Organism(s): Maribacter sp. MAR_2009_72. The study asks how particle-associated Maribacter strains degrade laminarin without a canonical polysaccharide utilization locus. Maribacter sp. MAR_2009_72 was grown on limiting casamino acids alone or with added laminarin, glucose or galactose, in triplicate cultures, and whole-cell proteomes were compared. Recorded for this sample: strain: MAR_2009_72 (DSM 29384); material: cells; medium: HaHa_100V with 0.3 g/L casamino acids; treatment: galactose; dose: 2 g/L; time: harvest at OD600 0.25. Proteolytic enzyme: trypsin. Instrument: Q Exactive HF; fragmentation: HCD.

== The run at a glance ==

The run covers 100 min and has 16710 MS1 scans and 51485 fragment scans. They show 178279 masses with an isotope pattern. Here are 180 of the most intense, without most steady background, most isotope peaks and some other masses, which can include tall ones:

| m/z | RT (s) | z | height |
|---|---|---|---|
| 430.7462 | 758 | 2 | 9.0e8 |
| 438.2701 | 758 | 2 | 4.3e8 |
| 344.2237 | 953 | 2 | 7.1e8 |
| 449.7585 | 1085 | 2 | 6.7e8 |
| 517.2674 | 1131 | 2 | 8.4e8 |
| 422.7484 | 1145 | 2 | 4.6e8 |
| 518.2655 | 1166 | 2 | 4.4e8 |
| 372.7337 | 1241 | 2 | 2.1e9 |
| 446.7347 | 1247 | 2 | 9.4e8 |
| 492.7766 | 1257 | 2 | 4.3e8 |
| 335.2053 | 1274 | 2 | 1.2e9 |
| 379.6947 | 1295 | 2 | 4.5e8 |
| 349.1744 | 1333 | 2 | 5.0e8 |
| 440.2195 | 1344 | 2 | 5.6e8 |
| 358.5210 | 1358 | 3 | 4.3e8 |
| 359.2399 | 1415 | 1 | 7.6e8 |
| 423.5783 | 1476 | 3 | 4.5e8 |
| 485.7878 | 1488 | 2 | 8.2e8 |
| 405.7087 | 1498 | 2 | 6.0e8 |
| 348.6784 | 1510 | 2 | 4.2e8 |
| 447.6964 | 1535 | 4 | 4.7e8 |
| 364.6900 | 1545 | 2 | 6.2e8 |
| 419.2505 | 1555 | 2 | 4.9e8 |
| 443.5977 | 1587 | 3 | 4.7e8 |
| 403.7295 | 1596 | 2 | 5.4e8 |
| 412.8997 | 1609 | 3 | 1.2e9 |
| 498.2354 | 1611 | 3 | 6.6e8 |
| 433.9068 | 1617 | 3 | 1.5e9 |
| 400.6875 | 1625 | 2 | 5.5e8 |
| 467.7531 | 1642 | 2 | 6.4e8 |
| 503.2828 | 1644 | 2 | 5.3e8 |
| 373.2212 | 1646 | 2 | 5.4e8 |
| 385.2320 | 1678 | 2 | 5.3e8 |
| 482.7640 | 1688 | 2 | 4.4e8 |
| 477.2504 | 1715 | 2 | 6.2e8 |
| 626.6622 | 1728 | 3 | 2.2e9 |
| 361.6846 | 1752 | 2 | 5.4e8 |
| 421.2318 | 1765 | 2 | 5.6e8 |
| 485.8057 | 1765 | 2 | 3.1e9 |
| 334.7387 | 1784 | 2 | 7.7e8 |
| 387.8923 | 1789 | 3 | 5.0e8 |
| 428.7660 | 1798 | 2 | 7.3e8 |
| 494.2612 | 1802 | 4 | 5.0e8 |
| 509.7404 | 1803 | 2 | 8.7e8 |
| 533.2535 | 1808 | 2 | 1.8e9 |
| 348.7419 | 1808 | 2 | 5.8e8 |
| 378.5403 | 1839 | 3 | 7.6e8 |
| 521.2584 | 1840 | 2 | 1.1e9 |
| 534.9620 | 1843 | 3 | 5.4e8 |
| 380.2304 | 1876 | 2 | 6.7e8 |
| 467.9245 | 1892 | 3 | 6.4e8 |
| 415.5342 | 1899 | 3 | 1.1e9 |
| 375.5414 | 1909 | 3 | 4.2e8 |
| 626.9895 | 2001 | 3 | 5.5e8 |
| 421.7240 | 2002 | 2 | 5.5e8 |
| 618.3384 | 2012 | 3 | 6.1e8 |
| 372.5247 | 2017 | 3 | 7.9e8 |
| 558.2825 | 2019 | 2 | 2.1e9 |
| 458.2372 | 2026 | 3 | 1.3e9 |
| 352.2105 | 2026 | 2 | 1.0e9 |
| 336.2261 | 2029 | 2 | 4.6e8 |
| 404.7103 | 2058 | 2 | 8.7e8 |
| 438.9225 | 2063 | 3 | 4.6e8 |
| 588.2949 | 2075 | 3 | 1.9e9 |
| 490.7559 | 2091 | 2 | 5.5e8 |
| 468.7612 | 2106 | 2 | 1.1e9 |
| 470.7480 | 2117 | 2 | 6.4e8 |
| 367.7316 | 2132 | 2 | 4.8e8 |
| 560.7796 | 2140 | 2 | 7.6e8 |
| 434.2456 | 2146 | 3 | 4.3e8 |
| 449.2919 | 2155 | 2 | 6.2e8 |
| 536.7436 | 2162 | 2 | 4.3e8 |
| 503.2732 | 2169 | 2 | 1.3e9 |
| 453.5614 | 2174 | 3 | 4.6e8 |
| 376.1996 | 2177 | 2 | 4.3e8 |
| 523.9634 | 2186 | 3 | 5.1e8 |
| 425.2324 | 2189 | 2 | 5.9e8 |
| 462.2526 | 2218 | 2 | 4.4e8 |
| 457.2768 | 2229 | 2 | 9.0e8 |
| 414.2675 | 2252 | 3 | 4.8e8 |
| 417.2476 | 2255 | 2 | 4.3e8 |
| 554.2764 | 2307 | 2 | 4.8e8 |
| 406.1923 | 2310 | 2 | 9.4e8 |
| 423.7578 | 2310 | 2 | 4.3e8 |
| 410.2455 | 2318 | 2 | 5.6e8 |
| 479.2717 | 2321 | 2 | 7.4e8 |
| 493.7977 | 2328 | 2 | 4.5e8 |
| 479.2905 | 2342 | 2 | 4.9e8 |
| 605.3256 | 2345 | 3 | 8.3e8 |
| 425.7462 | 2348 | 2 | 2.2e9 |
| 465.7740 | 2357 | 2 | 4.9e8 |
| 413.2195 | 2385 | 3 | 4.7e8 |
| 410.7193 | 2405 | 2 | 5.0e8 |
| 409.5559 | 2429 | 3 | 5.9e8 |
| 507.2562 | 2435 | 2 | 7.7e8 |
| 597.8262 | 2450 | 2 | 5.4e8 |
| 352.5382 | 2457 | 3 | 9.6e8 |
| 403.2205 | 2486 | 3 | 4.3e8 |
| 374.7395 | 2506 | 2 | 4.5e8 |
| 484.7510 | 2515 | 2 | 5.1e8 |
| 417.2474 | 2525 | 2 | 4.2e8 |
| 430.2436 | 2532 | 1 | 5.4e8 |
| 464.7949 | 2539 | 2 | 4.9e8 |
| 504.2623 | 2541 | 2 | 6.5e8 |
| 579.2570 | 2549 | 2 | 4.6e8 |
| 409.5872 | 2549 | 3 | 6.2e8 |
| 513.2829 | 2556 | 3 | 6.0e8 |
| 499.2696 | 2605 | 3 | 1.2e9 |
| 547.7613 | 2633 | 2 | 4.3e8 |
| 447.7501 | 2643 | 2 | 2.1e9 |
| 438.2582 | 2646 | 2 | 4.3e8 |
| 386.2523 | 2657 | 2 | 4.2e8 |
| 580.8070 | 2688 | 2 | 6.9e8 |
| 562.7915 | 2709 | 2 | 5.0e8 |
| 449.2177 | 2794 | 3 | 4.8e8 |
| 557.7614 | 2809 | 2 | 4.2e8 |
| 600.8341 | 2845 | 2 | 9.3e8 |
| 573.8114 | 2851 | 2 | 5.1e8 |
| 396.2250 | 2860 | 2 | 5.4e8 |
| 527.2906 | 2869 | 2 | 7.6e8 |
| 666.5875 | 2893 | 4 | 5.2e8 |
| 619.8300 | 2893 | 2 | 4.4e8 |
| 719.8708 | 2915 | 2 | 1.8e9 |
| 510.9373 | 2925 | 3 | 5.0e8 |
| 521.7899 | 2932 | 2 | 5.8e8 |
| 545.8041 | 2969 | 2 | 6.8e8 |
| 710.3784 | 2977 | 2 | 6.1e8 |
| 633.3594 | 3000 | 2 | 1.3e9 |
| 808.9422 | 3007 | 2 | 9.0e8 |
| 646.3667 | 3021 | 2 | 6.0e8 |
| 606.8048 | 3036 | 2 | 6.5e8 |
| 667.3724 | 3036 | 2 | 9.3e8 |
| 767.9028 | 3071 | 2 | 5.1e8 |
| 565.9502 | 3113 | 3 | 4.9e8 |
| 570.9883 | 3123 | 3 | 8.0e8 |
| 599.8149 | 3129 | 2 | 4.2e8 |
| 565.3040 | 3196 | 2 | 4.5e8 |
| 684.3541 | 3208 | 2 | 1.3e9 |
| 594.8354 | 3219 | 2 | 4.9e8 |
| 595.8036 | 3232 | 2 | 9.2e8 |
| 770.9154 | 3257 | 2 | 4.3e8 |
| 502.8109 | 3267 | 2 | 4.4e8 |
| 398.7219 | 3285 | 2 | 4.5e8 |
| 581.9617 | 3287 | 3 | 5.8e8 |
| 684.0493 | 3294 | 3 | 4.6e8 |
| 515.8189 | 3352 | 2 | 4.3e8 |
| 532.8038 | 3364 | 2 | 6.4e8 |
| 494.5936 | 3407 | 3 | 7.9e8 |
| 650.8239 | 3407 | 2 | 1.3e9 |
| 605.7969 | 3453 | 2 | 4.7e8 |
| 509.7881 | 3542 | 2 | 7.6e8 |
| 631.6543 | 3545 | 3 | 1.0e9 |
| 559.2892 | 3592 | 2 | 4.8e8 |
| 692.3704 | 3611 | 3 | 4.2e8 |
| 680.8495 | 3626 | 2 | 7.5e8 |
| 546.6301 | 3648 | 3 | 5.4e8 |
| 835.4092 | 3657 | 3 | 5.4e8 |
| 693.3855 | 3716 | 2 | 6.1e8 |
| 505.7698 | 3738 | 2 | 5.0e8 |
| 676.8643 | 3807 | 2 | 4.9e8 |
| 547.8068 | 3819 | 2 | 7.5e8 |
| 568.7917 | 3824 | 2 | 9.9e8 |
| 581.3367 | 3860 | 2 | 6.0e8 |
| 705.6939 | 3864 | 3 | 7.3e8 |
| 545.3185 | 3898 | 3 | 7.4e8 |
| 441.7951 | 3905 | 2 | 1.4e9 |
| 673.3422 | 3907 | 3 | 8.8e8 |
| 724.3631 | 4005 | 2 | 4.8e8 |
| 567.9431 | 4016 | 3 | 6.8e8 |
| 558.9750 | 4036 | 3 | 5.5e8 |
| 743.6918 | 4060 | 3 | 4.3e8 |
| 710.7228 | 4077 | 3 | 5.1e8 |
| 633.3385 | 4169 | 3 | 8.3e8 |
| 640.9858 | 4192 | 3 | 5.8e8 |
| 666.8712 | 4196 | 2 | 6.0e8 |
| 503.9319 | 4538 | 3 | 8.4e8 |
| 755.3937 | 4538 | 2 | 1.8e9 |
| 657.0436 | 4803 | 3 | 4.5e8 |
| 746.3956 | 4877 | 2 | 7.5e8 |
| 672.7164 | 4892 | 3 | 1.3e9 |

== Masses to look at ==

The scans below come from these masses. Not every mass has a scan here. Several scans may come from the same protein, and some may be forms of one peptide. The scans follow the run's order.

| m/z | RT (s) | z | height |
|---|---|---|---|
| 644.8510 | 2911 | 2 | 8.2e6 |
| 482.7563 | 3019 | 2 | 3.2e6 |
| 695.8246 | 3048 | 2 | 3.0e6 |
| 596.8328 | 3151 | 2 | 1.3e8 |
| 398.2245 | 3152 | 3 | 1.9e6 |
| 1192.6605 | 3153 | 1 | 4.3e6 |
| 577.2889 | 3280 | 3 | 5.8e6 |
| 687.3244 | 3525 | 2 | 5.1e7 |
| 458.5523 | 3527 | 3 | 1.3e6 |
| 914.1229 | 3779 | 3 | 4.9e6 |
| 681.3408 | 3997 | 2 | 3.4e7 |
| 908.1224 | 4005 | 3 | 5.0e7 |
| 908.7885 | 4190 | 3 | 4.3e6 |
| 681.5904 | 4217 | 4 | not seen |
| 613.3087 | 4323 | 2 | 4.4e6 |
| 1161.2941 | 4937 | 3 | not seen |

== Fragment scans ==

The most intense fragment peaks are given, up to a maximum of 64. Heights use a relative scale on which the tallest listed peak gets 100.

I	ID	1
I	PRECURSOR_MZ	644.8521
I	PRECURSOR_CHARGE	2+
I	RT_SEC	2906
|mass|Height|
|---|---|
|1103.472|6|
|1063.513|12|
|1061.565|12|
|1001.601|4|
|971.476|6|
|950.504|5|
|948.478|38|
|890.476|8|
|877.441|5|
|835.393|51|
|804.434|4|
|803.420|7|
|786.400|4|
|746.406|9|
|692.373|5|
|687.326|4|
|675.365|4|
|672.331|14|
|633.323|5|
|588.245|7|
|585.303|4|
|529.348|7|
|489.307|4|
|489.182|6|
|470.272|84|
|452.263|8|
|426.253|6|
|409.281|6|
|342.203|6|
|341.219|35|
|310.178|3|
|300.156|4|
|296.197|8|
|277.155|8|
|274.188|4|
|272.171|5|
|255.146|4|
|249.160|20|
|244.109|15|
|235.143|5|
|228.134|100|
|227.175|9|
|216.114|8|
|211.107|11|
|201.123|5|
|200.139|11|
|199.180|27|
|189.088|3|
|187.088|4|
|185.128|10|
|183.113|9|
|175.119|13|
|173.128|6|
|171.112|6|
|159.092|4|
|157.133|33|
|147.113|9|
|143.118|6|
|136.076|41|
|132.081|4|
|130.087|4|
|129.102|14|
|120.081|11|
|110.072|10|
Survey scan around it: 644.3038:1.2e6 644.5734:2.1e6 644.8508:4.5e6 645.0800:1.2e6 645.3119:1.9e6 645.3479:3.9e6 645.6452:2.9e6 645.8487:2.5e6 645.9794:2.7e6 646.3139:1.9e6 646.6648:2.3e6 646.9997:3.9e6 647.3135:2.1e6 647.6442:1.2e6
Leading candidate: LNILYSDPTPR, 0.90
Peak labels:
* 136.076 = imm Y
* 175.119 = y1
* 199.180 = internal IL-CO
* 200.139 = a2
* 211.107 = b2-NH3
* 227.175 = internal IL
* 228.134 = b2
* 249.160 = internal LY-CO
* 255.146 = y2-NH3
* 272.171 = y2
* 277.155 = internal LY
* 341.219 = b3
* 452.263 = y4-H2O
* 470.272 = y4
* 585.303 = y5
* 672.331 = y6
* 835.393 = y7
* 948.478 = y8
* 1061.565 = y9

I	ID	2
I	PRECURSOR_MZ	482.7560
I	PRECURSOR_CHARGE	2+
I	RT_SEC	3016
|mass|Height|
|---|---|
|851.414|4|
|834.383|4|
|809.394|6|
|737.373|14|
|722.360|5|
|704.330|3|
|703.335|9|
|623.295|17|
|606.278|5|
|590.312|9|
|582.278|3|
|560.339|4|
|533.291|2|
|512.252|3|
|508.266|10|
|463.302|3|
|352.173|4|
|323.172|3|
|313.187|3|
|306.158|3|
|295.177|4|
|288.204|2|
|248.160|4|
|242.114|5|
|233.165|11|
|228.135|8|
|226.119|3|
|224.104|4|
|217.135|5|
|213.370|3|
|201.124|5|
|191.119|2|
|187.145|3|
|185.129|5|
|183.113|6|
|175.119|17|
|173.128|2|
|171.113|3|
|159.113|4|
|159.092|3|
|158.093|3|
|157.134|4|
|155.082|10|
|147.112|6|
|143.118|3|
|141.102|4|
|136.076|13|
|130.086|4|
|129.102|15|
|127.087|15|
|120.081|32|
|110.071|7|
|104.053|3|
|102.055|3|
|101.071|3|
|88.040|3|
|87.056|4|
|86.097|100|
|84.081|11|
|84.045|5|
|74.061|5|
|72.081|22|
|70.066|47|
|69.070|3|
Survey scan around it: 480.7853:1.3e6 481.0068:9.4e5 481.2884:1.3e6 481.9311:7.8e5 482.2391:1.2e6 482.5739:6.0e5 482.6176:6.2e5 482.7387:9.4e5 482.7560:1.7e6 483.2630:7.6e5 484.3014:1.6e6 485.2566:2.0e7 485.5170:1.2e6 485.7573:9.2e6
Leading candidate: INFGNMLR, 0.99
Peak labels:
* 86.097 = imm L/I
* 87.056 = imm N
* 104.053 = imm M
* 120.081 = imm F
* 158.093 = y1-NH3
* 175.119 = y1
* 228.135 = b2
* 288.204 = y2
* 533.291 = y4
* 590.312 = y5
* 737.373 = y6
* 834.383 = y7-NH3
* 851.414 = y7

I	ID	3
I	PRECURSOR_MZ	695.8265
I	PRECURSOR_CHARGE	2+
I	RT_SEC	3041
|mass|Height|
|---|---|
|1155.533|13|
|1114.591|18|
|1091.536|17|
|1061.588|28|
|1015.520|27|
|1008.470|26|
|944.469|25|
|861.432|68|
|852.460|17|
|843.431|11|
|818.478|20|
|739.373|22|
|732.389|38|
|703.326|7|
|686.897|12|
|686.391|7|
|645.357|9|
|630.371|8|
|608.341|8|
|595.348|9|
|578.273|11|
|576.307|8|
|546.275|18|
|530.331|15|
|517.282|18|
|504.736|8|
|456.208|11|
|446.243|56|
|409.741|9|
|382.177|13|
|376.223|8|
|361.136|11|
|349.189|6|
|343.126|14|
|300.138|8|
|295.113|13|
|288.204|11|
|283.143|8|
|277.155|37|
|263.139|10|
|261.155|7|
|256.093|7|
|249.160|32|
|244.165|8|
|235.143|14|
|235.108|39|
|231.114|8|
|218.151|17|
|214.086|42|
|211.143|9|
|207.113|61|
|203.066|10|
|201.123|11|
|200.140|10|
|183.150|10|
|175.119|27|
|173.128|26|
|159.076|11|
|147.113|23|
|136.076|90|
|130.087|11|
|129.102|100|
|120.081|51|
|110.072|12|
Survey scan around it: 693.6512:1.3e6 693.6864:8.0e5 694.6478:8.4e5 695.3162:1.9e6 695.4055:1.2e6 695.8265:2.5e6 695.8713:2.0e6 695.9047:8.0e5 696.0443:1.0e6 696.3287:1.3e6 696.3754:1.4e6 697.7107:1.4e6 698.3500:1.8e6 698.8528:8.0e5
Leading candidate: AYFM[Oxidation]ESDEILR with an M+1 precursor, 0.99
Peak labels:
* 120.081 = imm F
* 136.076 = imm Y
* 175.119 = y1
* 207.113 = a2
* 235.108 = b2
* 288.204 = y2
* 382.177 = b3
* 504.736 = y8^2+
* 530.331 = y4
* 546.275 = y9-CH4SO^2+
* 578.273 = y9^2+
* 645.357 = y5
* 732.389 = y6
* 861.432 = y7
* 944.469 = y8-CH4SO
* 1008.470 = y8
* 1091.536 = y9-CH4SO
* 1155.533 = y9

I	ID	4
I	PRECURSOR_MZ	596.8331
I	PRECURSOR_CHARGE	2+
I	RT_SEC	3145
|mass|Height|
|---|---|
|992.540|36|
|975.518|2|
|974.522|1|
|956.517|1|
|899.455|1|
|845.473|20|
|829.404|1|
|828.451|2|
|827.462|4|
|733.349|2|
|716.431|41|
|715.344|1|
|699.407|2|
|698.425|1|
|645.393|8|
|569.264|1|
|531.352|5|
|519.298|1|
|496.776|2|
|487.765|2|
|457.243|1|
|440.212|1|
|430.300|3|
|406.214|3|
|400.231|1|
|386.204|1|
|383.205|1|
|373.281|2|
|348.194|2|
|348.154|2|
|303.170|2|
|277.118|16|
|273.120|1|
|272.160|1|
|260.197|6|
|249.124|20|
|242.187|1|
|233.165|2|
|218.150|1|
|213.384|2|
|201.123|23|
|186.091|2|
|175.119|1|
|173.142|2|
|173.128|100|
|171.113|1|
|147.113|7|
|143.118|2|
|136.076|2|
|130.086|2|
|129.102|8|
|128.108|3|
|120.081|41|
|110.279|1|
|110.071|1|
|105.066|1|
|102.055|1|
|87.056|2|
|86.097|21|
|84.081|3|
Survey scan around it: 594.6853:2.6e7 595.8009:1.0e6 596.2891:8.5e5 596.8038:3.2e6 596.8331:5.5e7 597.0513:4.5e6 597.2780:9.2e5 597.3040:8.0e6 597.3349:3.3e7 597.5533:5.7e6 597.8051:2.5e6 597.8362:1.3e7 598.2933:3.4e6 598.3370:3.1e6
Leading candidate: SIFEANTGILK, 0.99
Peak labels:
* 84.081 = imm K-NH3
* 86.097 = imm L/I
* 87.056 = imm N
* 102.055 = imm E
* 120.081 = imm F
* 129.102 = y1-H2O
* 130.086 = y1-NH3
* 143.118 = internal GI-CO
* 147.113 = y1
* 171.113 = internal GI
* 173.128 = a2
* 201.123 = b2
* 242.187 = y2-H2O
* 249.124 = internal FE-CO
* 260.197 = y2
* 272.160 = internal TGI
* 273.120 = internal NTG
* 277.118 = internal FE
* 348.154 = internal FEA
* 348.194 = b3
* 373.281 = y3
* 386.204 = internal NTGI
* 430.300 = y4
* 487.765 = y9-H2O^2+
* 496.776 = y9^2+
* 531.352 = y5
* 645.393 = y6
* 698.425 = y7-H2O
* 699.407 = y7-NH3
* 716.431 = y7
* 827.462 = y8-H2O
* 828.451 = y8-NH3
* 845.473 = y8
* 974.522 = y9-H2O
* 975.518 = y9-NH3
* 992.540 = y9

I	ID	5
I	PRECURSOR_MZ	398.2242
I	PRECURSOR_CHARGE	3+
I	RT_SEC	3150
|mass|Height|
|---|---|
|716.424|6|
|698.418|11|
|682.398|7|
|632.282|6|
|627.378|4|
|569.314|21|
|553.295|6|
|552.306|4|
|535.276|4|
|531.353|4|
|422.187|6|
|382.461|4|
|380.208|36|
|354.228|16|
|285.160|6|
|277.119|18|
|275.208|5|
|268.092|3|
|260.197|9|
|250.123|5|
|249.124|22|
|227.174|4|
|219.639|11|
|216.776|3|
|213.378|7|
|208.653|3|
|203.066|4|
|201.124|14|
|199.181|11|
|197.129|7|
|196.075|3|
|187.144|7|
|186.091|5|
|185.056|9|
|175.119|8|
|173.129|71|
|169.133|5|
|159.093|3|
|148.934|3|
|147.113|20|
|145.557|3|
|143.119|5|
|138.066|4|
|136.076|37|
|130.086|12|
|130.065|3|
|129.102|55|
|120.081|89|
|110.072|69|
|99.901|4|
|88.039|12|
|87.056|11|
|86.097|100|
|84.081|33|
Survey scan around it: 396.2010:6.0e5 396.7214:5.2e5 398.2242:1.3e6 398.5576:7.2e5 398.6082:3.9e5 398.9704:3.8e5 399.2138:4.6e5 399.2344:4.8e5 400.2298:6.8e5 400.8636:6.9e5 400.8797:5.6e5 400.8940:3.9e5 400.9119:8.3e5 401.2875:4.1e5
The same neutral mass as scan 4, in a different charge state and at about the same time. Shared peaks include scan 4's b2, y1, y2, y5 and y7.
Leading candidate: SIFEANTGILK, 0.99
Peak labels:
* 84.081 = imm K-NH3
* 86.097 = imm L/I
* 87.056 = imm N
* 120.081 = imm F
* 129.102 = y1-H2O
* 130.086 = y1-NH3
* 147.113 = y1
* 173.129 = a2
* 187.144 = y3^2+
* 199.181 = internal IL-CO
* 201.124 = b2
* 227.174 = internal IL
* 249.124 = internal FE-CO
* 260.197 = y2
* 277.119 = internal FE
* 531.353 = y5
* 627.378 = y6-H2O
* 698.418 = y7-H2O
* 716.424 = y7

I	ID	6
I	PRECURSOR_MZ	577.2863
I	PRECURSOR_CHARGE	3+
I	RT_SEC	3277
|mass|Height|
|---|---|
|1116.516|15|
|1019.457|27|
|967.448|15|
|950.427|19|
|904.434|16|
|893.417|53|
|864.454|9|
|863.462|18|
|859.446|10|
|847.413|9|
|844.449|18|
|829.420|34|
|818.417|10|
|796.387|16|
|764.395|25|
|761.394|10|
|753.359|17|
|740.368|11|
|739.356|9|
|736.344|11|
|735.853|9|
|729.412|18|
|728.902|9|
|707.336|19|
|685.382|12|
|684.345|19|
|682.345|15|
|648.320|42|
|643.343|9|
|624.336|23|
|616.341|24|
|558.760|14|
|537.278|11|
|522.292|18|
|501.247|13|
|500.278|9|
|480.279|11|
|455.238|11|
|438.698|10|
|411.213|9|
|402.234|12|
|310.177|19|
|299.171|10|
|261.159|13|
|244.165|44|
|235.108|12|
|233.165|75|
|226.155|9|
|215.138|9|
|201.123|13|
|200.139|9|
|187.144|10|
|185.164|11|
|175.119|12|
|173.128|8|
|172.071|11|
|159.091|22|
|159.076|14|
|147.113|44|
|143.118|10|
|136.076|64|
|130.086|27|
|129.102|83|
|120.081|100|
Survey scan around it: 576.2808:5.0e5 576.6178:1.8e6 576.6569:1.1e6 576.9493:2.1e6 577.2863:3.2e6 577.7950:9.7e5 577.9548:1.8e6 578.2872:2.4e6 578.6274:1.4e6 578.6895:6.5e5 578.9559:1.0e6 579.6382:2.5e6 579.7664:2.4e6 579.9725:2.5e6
Leading candidate: KAWDFIGNGDGSGIYK with an M+2 precursor, 0.99
Peak labels:
* 120.081 = imm F
* 129.102 = y1-H2O
* 130.086 = y1-NH3
* 136.076 = imm Y
* 147.113 = y1
* 159.091 = imm W
* 200.139 = b2
* 310.177 = y2
* 480.279 = y4
* 501.247 = b4
* 624.336 = y6
* 648.320 = b5
* 739.356 = y7
* 761.394 = b6
* 796.387 = y8
* 818.417 = b7
* 893.417 = y9-NH3
* 950.427 = y10-NH3
* 967.448 = y10

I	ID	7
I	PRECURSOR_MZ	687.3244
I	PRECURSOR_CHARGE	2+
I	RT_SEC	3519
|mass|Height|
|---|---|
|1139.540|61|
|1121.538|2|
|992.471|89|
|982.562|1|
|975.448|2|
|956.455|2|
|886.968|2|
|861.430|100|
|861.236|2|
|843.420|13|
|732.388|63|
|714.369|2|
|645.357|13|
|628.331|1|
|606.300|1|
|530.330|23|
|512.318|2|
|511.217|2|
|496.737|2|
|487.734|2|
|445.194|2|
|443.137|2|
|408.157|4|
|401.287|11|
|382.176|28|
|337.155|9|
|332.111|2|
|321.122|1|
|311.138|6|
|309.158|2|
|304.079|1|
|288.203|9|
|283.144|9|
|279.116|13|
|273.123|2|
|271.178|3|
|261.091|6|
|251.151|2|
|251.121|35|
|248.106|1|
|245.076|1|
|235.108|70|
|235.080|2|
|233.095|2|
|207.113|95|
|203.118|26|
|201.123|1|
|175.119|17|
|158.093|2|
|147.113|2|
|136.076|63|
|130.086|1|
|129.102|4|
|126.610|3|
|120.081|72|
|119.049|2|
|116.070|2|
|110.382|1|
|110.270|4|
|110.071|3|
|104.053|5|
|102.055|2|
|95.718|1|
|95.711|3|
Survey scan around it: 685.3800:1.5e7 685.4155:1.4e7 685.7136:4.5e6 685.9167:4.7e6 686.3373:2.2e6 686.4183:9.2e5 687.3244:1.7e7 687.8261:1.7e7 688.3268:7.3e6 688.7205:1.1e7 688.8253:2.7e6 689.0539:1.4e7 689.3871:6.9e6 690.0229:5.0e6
Leading candidate: AYFMESDEILR, 0.99
Peak labels:
* 102.055 = imm E
* 104.053 = imm M
* 120.081 = imm F
* 136.076 = imm Y
* 158.093 = y1-NH3
* 175.119 = y1
* 207.113 = a2
* 233.095 = internal ME-CO
* 235.108 = b2
* 245.076 = internal DE
* 251.121 = internal FM-CO
* 261.091 = internal ME
* 271.178 = y2-NH3
* 279.116 = internal FM
* 283.144 = internal YF-CO
* 288.203 = y2
* 311.138 = internal YF
* 332.111 = internal ESD
* 382.176 = b3
* 401.287 = y3
* 408.157 = internal FME
* 445.194 = internal SDEI
* 487.734 = y8-H2O^2+
* 496.737 = y8^2+
* 512.318 = y4-H2O
* 530.330 = y4
* 628.331 = y5-NH3
* 645.357 = y5
* 732.388 = y6
* 843.420 = y7-H2O
* 861.430 = y7
* 975.448 = y8-NH3
* 992.471 = y8
* 1121.538 = y9-H2O
* 1139.540 = y9

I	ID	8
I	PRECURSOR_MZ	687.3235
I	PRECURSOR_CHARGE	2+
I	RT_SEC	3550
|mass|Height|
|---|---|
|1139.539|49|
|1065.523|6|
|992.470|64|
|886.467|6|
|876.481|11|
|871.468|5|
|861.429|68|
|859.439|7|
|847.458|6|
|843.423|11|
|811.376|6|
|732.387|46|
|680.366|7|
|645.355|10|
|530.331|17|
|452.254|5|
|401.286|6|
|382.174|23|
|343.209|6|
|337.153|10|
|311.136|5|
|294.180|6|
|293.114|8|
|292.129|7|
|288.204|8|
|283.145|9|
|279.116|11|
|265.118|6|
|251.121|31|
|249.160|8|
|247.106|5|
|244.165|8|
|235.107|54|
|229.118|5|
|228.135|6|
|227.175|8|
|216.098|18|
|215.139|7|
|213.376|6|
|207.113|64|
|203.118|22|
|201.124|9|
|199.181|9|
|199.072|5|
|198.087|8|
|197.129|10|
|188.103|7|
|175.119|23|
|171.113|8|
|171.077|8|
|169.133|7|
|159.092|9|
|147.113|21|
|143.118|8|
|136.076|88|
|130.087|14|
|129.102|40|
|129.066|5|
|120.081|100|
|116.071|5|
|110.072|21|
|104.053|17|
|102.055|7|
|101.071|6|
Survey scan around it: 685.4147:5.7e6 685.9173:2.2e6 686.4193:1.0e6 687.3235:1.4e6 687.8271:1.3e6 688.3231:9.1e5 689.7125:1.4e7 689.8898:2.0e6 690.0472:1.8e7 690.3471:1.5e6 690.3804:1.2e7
The same precursor as scan 7. Recurring here: scan 7's y2, y3, y4, y5, y6, y7, y8 and y9.
Leading candidate: AYFMESDEILR, 0.99
Peak labels:
* 102.055 = imm E
* 104.053 = imm M
* 120.081 = imm F
* 136.076 = imm Y
* 175.119 = y1
* 199.181 = internal IL-CO
* 207.113 = a2
* 227.175 = internal IL
* 235.107 = b2
* 251.121 = internal FM-CO
* 279.116 = internal FM
* 283.145 = internal YF-CO
* 288.204 = y2
* 311.136 = internal YF
* 382.174 = b3
* 401.286 = y3
* 530.331 = y4
* 645.355 = y5
* 732.387 = y6
* 843.423 = y7-H2O
* 861.429 = y7
* 992.470 = y8
* 1139.539 = y9

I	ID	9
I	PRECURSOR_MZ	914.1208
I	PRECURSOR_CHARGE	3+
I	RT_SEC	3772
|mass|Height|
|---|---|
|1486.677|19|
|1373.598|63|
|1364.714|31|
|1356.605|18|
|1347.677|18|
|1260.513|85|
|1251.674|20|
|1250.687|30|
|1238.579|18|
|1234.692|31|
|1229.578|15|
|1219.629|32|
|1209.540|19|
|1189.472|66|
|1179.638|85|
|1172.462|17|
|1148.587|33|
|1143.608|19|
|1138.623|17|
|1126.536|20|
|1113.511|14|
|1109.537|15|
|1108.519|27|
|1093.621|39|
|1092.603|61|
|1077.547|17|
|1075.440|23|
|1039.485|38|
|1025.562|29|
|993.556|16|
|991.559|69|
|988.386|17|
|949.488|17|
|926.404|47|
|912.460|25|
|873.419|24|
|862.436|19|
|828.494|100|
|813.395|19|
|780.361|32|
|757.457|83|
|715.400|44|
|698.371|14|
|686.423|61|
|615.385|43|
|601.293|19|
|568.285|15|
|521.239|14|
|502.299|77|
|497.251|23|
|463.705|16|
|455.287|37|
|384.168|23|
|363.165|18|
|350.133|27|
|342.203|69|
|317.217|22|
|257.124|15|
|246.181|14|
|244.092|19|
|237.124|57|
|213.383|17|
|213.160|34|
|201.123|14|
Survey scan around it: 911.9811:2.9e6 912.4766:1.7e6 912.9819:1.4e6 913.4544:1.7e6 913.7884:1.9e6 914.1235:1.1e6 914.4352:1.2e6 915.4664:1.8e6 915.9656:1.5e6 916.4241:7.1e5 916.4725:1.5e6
Leading candidate: VM[Oxidation]HIANEDLSTFNASTYAAALGQAVK with an M+2 precursor, 0.99
Peak labels:
* 201.123 = internal LS
* 244.092 = internal NE
* 246.181 = y2
* 257.124 = internal GQA
* 317.217 = y3
* 363.165 = internal TFN
* 384.168 = b3
* 463.705 = b8^2+
* 497.251 = b4
* 502.299 = y5
* 568.285 = b5
* 615.385 = y6
* 686.423 = y7
* 757.457 = y8
* 780.361 = b14^2+
* 828.494 = y9
* 926.404 = b8
* 991.559 = y10
* 1039.485 = b9
* 1092.603 = y11
* 1108.519 = b10-H2O
* 1179.638 = y12
* 1209.540 = b11-H2O
* 1238.579 = b24-NH3^2+
* 1250.687 = y13
* 1347.677 = y14-NH3
* 1364.714 = y14

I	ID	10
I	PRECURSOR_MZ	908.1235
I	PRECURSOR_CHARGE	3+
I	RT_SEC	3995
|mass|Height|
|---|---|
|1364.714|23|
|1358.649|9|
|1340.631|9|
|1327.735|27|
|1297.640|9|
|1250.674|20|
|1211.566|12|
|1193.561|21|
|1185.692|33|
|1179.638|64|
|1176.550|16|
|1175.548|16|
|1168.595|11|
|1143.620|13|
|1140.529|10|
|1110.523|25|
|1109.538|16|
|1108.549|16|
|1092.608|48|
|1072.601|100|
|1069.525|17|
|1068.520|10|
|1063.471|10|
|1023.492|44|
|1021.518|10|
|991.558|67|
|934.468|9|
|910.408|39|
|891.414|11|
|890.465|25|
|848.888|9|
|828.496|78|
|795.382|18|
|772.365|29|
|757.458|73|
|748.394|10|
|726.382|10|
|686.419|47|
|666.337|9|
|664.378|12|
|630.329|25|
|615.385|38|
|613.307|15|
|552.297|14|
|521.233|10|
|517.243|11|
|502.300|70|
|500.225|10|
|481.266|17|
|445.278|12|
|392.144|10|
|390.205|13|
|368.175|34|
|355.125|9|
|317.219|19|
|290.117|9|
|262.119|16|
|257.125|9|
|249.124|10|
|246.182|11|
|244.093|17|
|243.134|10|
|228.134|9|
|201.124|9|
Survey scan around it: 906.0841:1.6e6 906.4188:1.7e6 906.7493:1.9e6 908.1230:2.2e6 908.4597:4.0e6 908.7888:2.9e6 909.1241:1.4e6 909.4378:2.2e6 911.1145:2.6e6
Leading candidate: VMHIANEDLSTFNASTYAAALGQAVK, 0.99
Peak labels:
* 201.124 = internal LS
* 244.093 = internal NE
* 246.182 = y2
* 249.124 = internal TF
* 257.125 = internal GQA
* 262.119 = internal FN
* 317.219 = y3
* 368.175 = b3
* 445.278 = y4
* 502.300 = y5
* 552.297 = b5
* 615.385 = y6
* 666.337 = b6
* 686.419 = y7
* 757.458 = y8
* 772.365 = b14^2+
* 795.382 = b7
* 828.496 = y9
* 910.408 = b8
* 991.558 = y10
* 1023.492 = b9
* 1092.608 = y11
* 1110.523 = b10
* 1179.638 = y12
* 1193.561 = b11-H2O
* 1211.566 = b11
* 1250.674 = y13
* 1340.631 = b12-H2O
* 1358.649 = b12
* 1364.714 = y14

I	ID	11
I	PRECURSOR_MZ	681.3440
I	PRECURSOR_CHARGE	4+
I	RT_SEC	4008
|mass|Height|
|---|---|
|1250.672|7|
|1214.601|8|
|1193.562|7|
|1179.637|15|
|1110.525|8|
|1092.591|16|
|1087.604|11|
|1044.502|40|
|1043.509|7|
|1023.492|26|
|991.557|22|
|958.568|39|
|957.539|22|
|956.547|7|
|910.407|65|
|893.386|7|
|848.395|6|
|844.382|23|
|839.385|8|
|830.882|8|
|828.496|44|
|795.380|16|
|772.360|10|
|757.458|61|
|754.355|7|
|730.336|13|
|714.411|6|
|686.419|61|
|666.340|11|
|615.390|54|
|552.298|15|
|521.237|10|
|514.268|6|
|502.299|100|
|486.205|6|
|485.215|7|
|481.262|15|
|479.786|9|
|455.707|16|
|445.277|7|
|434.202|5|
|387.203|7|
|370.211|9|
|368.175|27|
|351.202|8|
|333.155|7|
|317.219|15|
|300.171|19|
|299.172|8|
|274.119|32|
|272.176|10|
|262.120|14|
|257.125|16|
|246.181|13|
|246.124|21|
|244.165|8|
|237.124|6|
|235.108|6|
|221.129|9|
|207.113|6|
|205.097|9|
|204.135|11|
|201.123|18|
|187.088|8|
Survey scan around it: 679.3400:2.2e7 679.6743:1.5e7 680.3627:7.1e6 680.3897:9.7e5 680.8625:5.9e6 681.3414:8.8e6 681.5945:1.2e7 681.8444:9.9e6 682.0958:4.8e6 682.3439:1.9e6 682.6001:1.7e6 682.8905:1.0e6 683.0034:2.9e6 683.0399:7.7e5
Same neutral mass as scan 10, in a different charge state and at about the same time. Recurring here: scan 10's y4, y5, y7, y8, y9, y10, y12 and y13.
Leading candidate: VMHIANEDLSTFNASTYAAALGQAVK, 0.99
Peak labels:
* 201.123 = internal LS
* 207.113 = internal YA-CO
* 235.108 = internal YA
* 246.181 = y2
* 257.125 = internal GQA
* 262.120 = internal FN
* 299.172 = internal IAN
* 317.219 = y3
* 333.155 = internal FNA
* 368.175 = b3
* 370.211 = internal ALGQ
* 434.202 = internal TFNA
* 445.277 = y4
* 455.707 = b8^2+
* 481.262 = b4
* 502.299 = y5
* 552.298 = b5
* 666.340 = b6
* 686.419 = y7
* 757.458 = y8
* 772.360 = b14^2+
* 795.380 = b7
* 828.496 = y9
* 893.386 = b8-NH3
* 910.407 = b8
* 991.557 = y10
* 1023.492 = b9
* 1110.525 = b10
* 1179.637 = y12
* 1193.562 = b11-H2O
* 1250.672 = y13

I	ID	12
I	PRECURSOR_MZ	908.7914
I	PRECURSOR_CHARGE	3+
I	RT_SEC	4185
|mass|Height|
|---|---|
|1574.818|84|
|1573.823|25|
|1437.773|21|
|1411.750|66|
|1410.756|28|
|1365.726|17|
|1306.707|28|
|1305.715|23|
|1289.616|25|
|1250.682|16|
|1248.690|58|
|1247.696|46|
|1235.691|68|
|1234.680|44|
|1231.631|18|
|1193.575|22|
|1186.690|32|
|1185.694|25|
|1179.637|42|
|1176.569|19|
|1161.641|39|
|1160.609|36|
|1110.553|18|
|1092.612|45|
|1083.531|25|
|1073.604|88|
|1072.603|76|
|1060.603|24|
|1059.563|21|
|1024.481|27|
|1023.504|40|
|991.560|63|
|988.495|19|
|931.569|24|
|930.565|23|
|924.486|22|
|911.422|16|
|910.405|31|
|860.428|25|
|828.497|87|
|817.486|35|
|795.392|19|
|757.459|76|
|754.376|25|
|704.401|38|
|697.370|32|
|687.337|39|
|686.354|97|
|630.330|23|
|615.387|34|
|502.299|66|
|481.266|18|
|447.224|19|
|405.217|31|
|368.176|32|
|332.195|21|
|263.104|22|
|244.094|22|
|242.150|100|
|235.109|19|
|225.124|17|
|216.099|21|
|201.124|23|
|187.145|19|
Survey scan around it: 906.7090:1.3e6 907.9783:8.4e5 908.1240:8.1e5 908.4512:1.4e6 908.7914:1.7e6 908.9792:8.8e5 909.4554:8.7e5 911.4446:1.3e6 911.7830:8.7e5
Leading candidate: VMHIANEDLSTFNASTYAAALGQAVK with an M+2 precursor, 0.90; or VMHIANEDLSTFN[Deamidated]ASTYAAALGQAVK with an M+1 precursor, 0.05
Peak labels for the leading candidate:
* 242.150 = internal ALG
* 368.176 = b3
* 481.266 = b4
* 502.299 = y5
* 615.387 = y6
* 757.459 = y8
* 795.392 = b7
* 828.497 = y9
* 910.405 = b8
* 991.560 = y10
* 1023.504 = b9
* 1092.612 = y11
* 1161.641 = y12-H2O
* 1179.637 = y12
* 1193.575 = b11-H2O
* 1250.682 = y13

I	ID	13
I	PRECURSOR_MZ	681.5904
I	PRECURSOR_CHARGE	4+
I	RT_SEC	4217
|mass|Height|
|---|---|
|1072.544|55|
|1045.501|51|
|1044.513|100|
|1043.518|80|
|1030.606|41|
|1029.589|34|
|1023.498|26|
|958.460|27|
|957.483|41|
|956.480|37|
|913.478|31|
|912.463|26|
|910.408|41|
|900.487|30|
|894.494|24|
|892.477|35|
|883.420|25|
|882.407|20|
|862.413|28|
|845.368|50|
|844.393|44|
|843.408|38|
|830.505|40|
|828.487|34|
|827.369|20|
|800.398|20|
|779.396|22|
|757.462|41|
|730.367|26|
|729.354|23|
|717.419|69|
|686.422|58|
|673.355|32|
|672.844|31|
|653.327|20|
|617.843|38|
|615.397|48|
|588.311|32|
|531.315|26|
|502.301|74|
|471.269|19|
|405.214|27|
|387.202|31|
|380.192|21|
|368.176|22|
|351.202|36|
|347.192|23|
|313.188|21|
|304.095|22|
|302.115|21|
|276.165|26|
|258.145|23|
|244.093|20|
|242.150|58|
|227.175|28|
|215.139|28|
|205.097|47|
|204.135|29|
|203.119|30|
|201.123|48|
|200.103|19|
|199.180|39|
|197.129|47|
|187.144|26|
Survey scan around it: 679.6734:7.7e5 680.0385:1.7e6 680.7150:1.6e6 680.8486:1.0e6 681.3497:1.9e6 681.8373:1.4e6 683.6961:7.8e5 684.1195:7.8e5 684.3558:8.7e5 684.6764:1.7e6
Relative to scan 10, the neutral mass is about 0.98 Da heavier. Shared peaks include that scan's b3, b8, b9, y5, y7, y8 and y9.
Leading candidate: VMHIANEDLSTFN[Deamidated]ASTYAAALGQAVK, 0.60; or VMHIANEDLSTFNASTYAAALGQAVK with an M+1 precursor, 0.30
Peak labels for the leading candidate:
* 203.119 = a2
* 368.176 = b3
* 502.301 = y5
* 686.422 = y7
* 757.462 = y8
* 828.487 = y9
* 910.408 = b8
* 956.480 = y19-NH3^2+
* 1023.498 = b9

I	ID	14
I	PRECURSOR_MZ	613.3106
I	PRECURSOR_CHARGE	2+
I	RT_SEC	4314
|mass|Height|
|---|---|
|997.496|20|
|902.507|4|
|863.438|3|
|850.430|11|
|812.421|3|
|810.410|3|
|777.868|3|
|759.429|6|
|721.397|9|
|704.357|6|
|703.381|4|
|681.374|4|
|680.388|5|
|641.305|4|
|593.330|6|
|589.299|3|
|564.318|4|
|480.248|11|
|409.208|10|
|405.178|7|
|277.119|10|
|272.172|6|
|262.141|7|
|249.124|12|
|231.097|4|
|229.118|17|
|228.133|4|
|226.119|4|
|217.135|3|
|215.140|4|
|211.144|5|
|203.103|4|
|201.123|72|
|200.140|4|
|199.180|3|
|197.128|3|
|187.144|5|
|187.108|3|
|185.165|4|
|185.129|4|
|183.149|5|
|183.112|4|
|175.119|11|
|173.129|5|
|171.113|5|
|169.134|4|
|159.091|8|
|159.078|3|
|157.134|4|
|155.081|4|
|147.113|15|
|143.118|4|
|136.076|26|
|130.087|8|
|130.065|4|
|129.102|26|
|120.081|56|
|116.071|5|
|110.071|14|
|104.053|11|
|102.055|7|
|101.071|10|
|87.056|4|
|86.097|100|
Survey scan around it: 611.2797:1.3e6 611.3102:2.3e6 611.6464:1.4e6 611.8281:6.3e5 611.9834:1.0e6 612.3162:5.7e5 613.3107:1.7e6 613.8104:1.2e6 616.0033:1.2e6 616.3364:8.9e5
Leading candidate: DIFEQIAFDK, 0.99
Peak labels:
* 86.097 = imm L/I
* 101.071 = imm Q
* 102.055 = imm E
* 120.081 = imm F
* 129.102 = y1-H2O
* 130.087 = y1-NH3
* 147.113 = y1
* 157.134 = internal IA-CO
* 185.129 = internal IA
* 201.123 = a2
* 229.118 = b2
* 249.124 = internal FE-CO
* 262.141 = y2
* 277.119 = internal FE
* 405.178 = internal FEQ
* 409.208 = y3
* 480.248 = y4
* 593.330 = y5
* 703.381 = y6-H2O
* 704.357 = y6-NH3
* 850.430 = y7
* 997.496 = y8

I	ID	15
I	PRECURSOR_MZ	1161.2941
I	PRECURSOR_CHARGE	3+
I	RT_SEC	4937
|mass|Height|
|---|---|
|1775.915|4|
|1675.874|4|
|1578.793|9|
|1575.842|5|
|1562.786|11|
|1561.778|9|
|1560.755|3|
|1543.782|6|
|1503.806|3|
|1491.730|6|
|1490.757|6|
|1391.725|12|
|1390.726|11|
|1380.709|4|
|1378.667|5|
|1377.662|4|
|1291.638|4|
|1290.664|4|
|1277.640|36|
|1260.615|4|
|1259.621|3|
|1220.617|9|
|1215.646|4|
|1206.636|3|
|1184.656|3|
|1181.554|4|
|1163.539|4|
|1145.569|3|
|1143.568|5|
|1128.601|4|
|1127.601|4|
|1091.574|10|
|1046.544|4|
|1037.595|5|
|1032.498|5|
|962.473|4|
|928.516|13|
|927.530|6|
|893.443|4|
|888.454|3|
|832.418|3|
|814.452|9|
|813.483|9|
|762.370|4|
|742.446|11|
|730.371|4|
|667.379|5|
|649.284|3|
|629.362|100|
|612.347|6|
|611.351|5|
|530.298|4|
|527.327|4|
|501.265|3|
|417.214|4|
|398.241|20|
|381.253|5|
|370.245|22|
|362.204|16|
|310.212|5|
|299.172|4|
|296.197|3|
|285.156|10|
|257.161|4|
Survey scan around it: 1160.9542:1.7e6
Leading candidate: not identified

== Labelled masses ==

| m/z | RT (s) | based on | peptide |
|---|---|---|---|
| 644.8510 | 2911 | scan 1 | LNILYSDPTPR |
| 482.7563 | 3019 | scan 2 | INFGNMLR |
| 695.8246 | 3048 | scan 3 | AYFM[Oxidation]ESDEILR with an M+1 precursor |
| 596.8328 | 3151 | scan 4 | SIFEANTGILK |
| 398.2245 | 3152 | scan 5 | SIFEANTGILK |
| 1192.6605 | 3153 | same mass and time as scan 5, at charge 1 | SIFEANTGILK |
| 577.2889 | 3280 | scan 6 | KAWDFIGNGDGSGIYK with an M+2 precursor |
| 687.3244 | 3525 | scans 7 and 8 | AYFMESDEILR |
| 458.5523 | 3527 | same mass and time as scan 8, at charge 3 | AYFMESDEILR |
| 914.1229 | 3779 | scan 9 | VM[Oxidation]HIANEDLSTFNASTYAAALGQAVK with an M+2 precursor |
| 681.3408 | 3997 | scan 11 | VMHIANEDLSTFNASTYAAALGQAVK |
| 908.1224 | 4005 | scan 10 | VMHIANEDLSTFNASTYAAALGQAVK |
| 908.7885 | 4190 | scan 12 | VMHIANEDLSTFNASTYAAALGQAVK with an M+2 precursor |
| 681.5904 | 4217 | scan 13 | VMHIANEDLSTFN[Deamidated]ASTYAAALGQAVK (uncertain) |
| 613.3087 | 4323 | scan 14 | DIFEQIAFDK |
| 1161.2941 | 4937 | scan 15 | unassigned |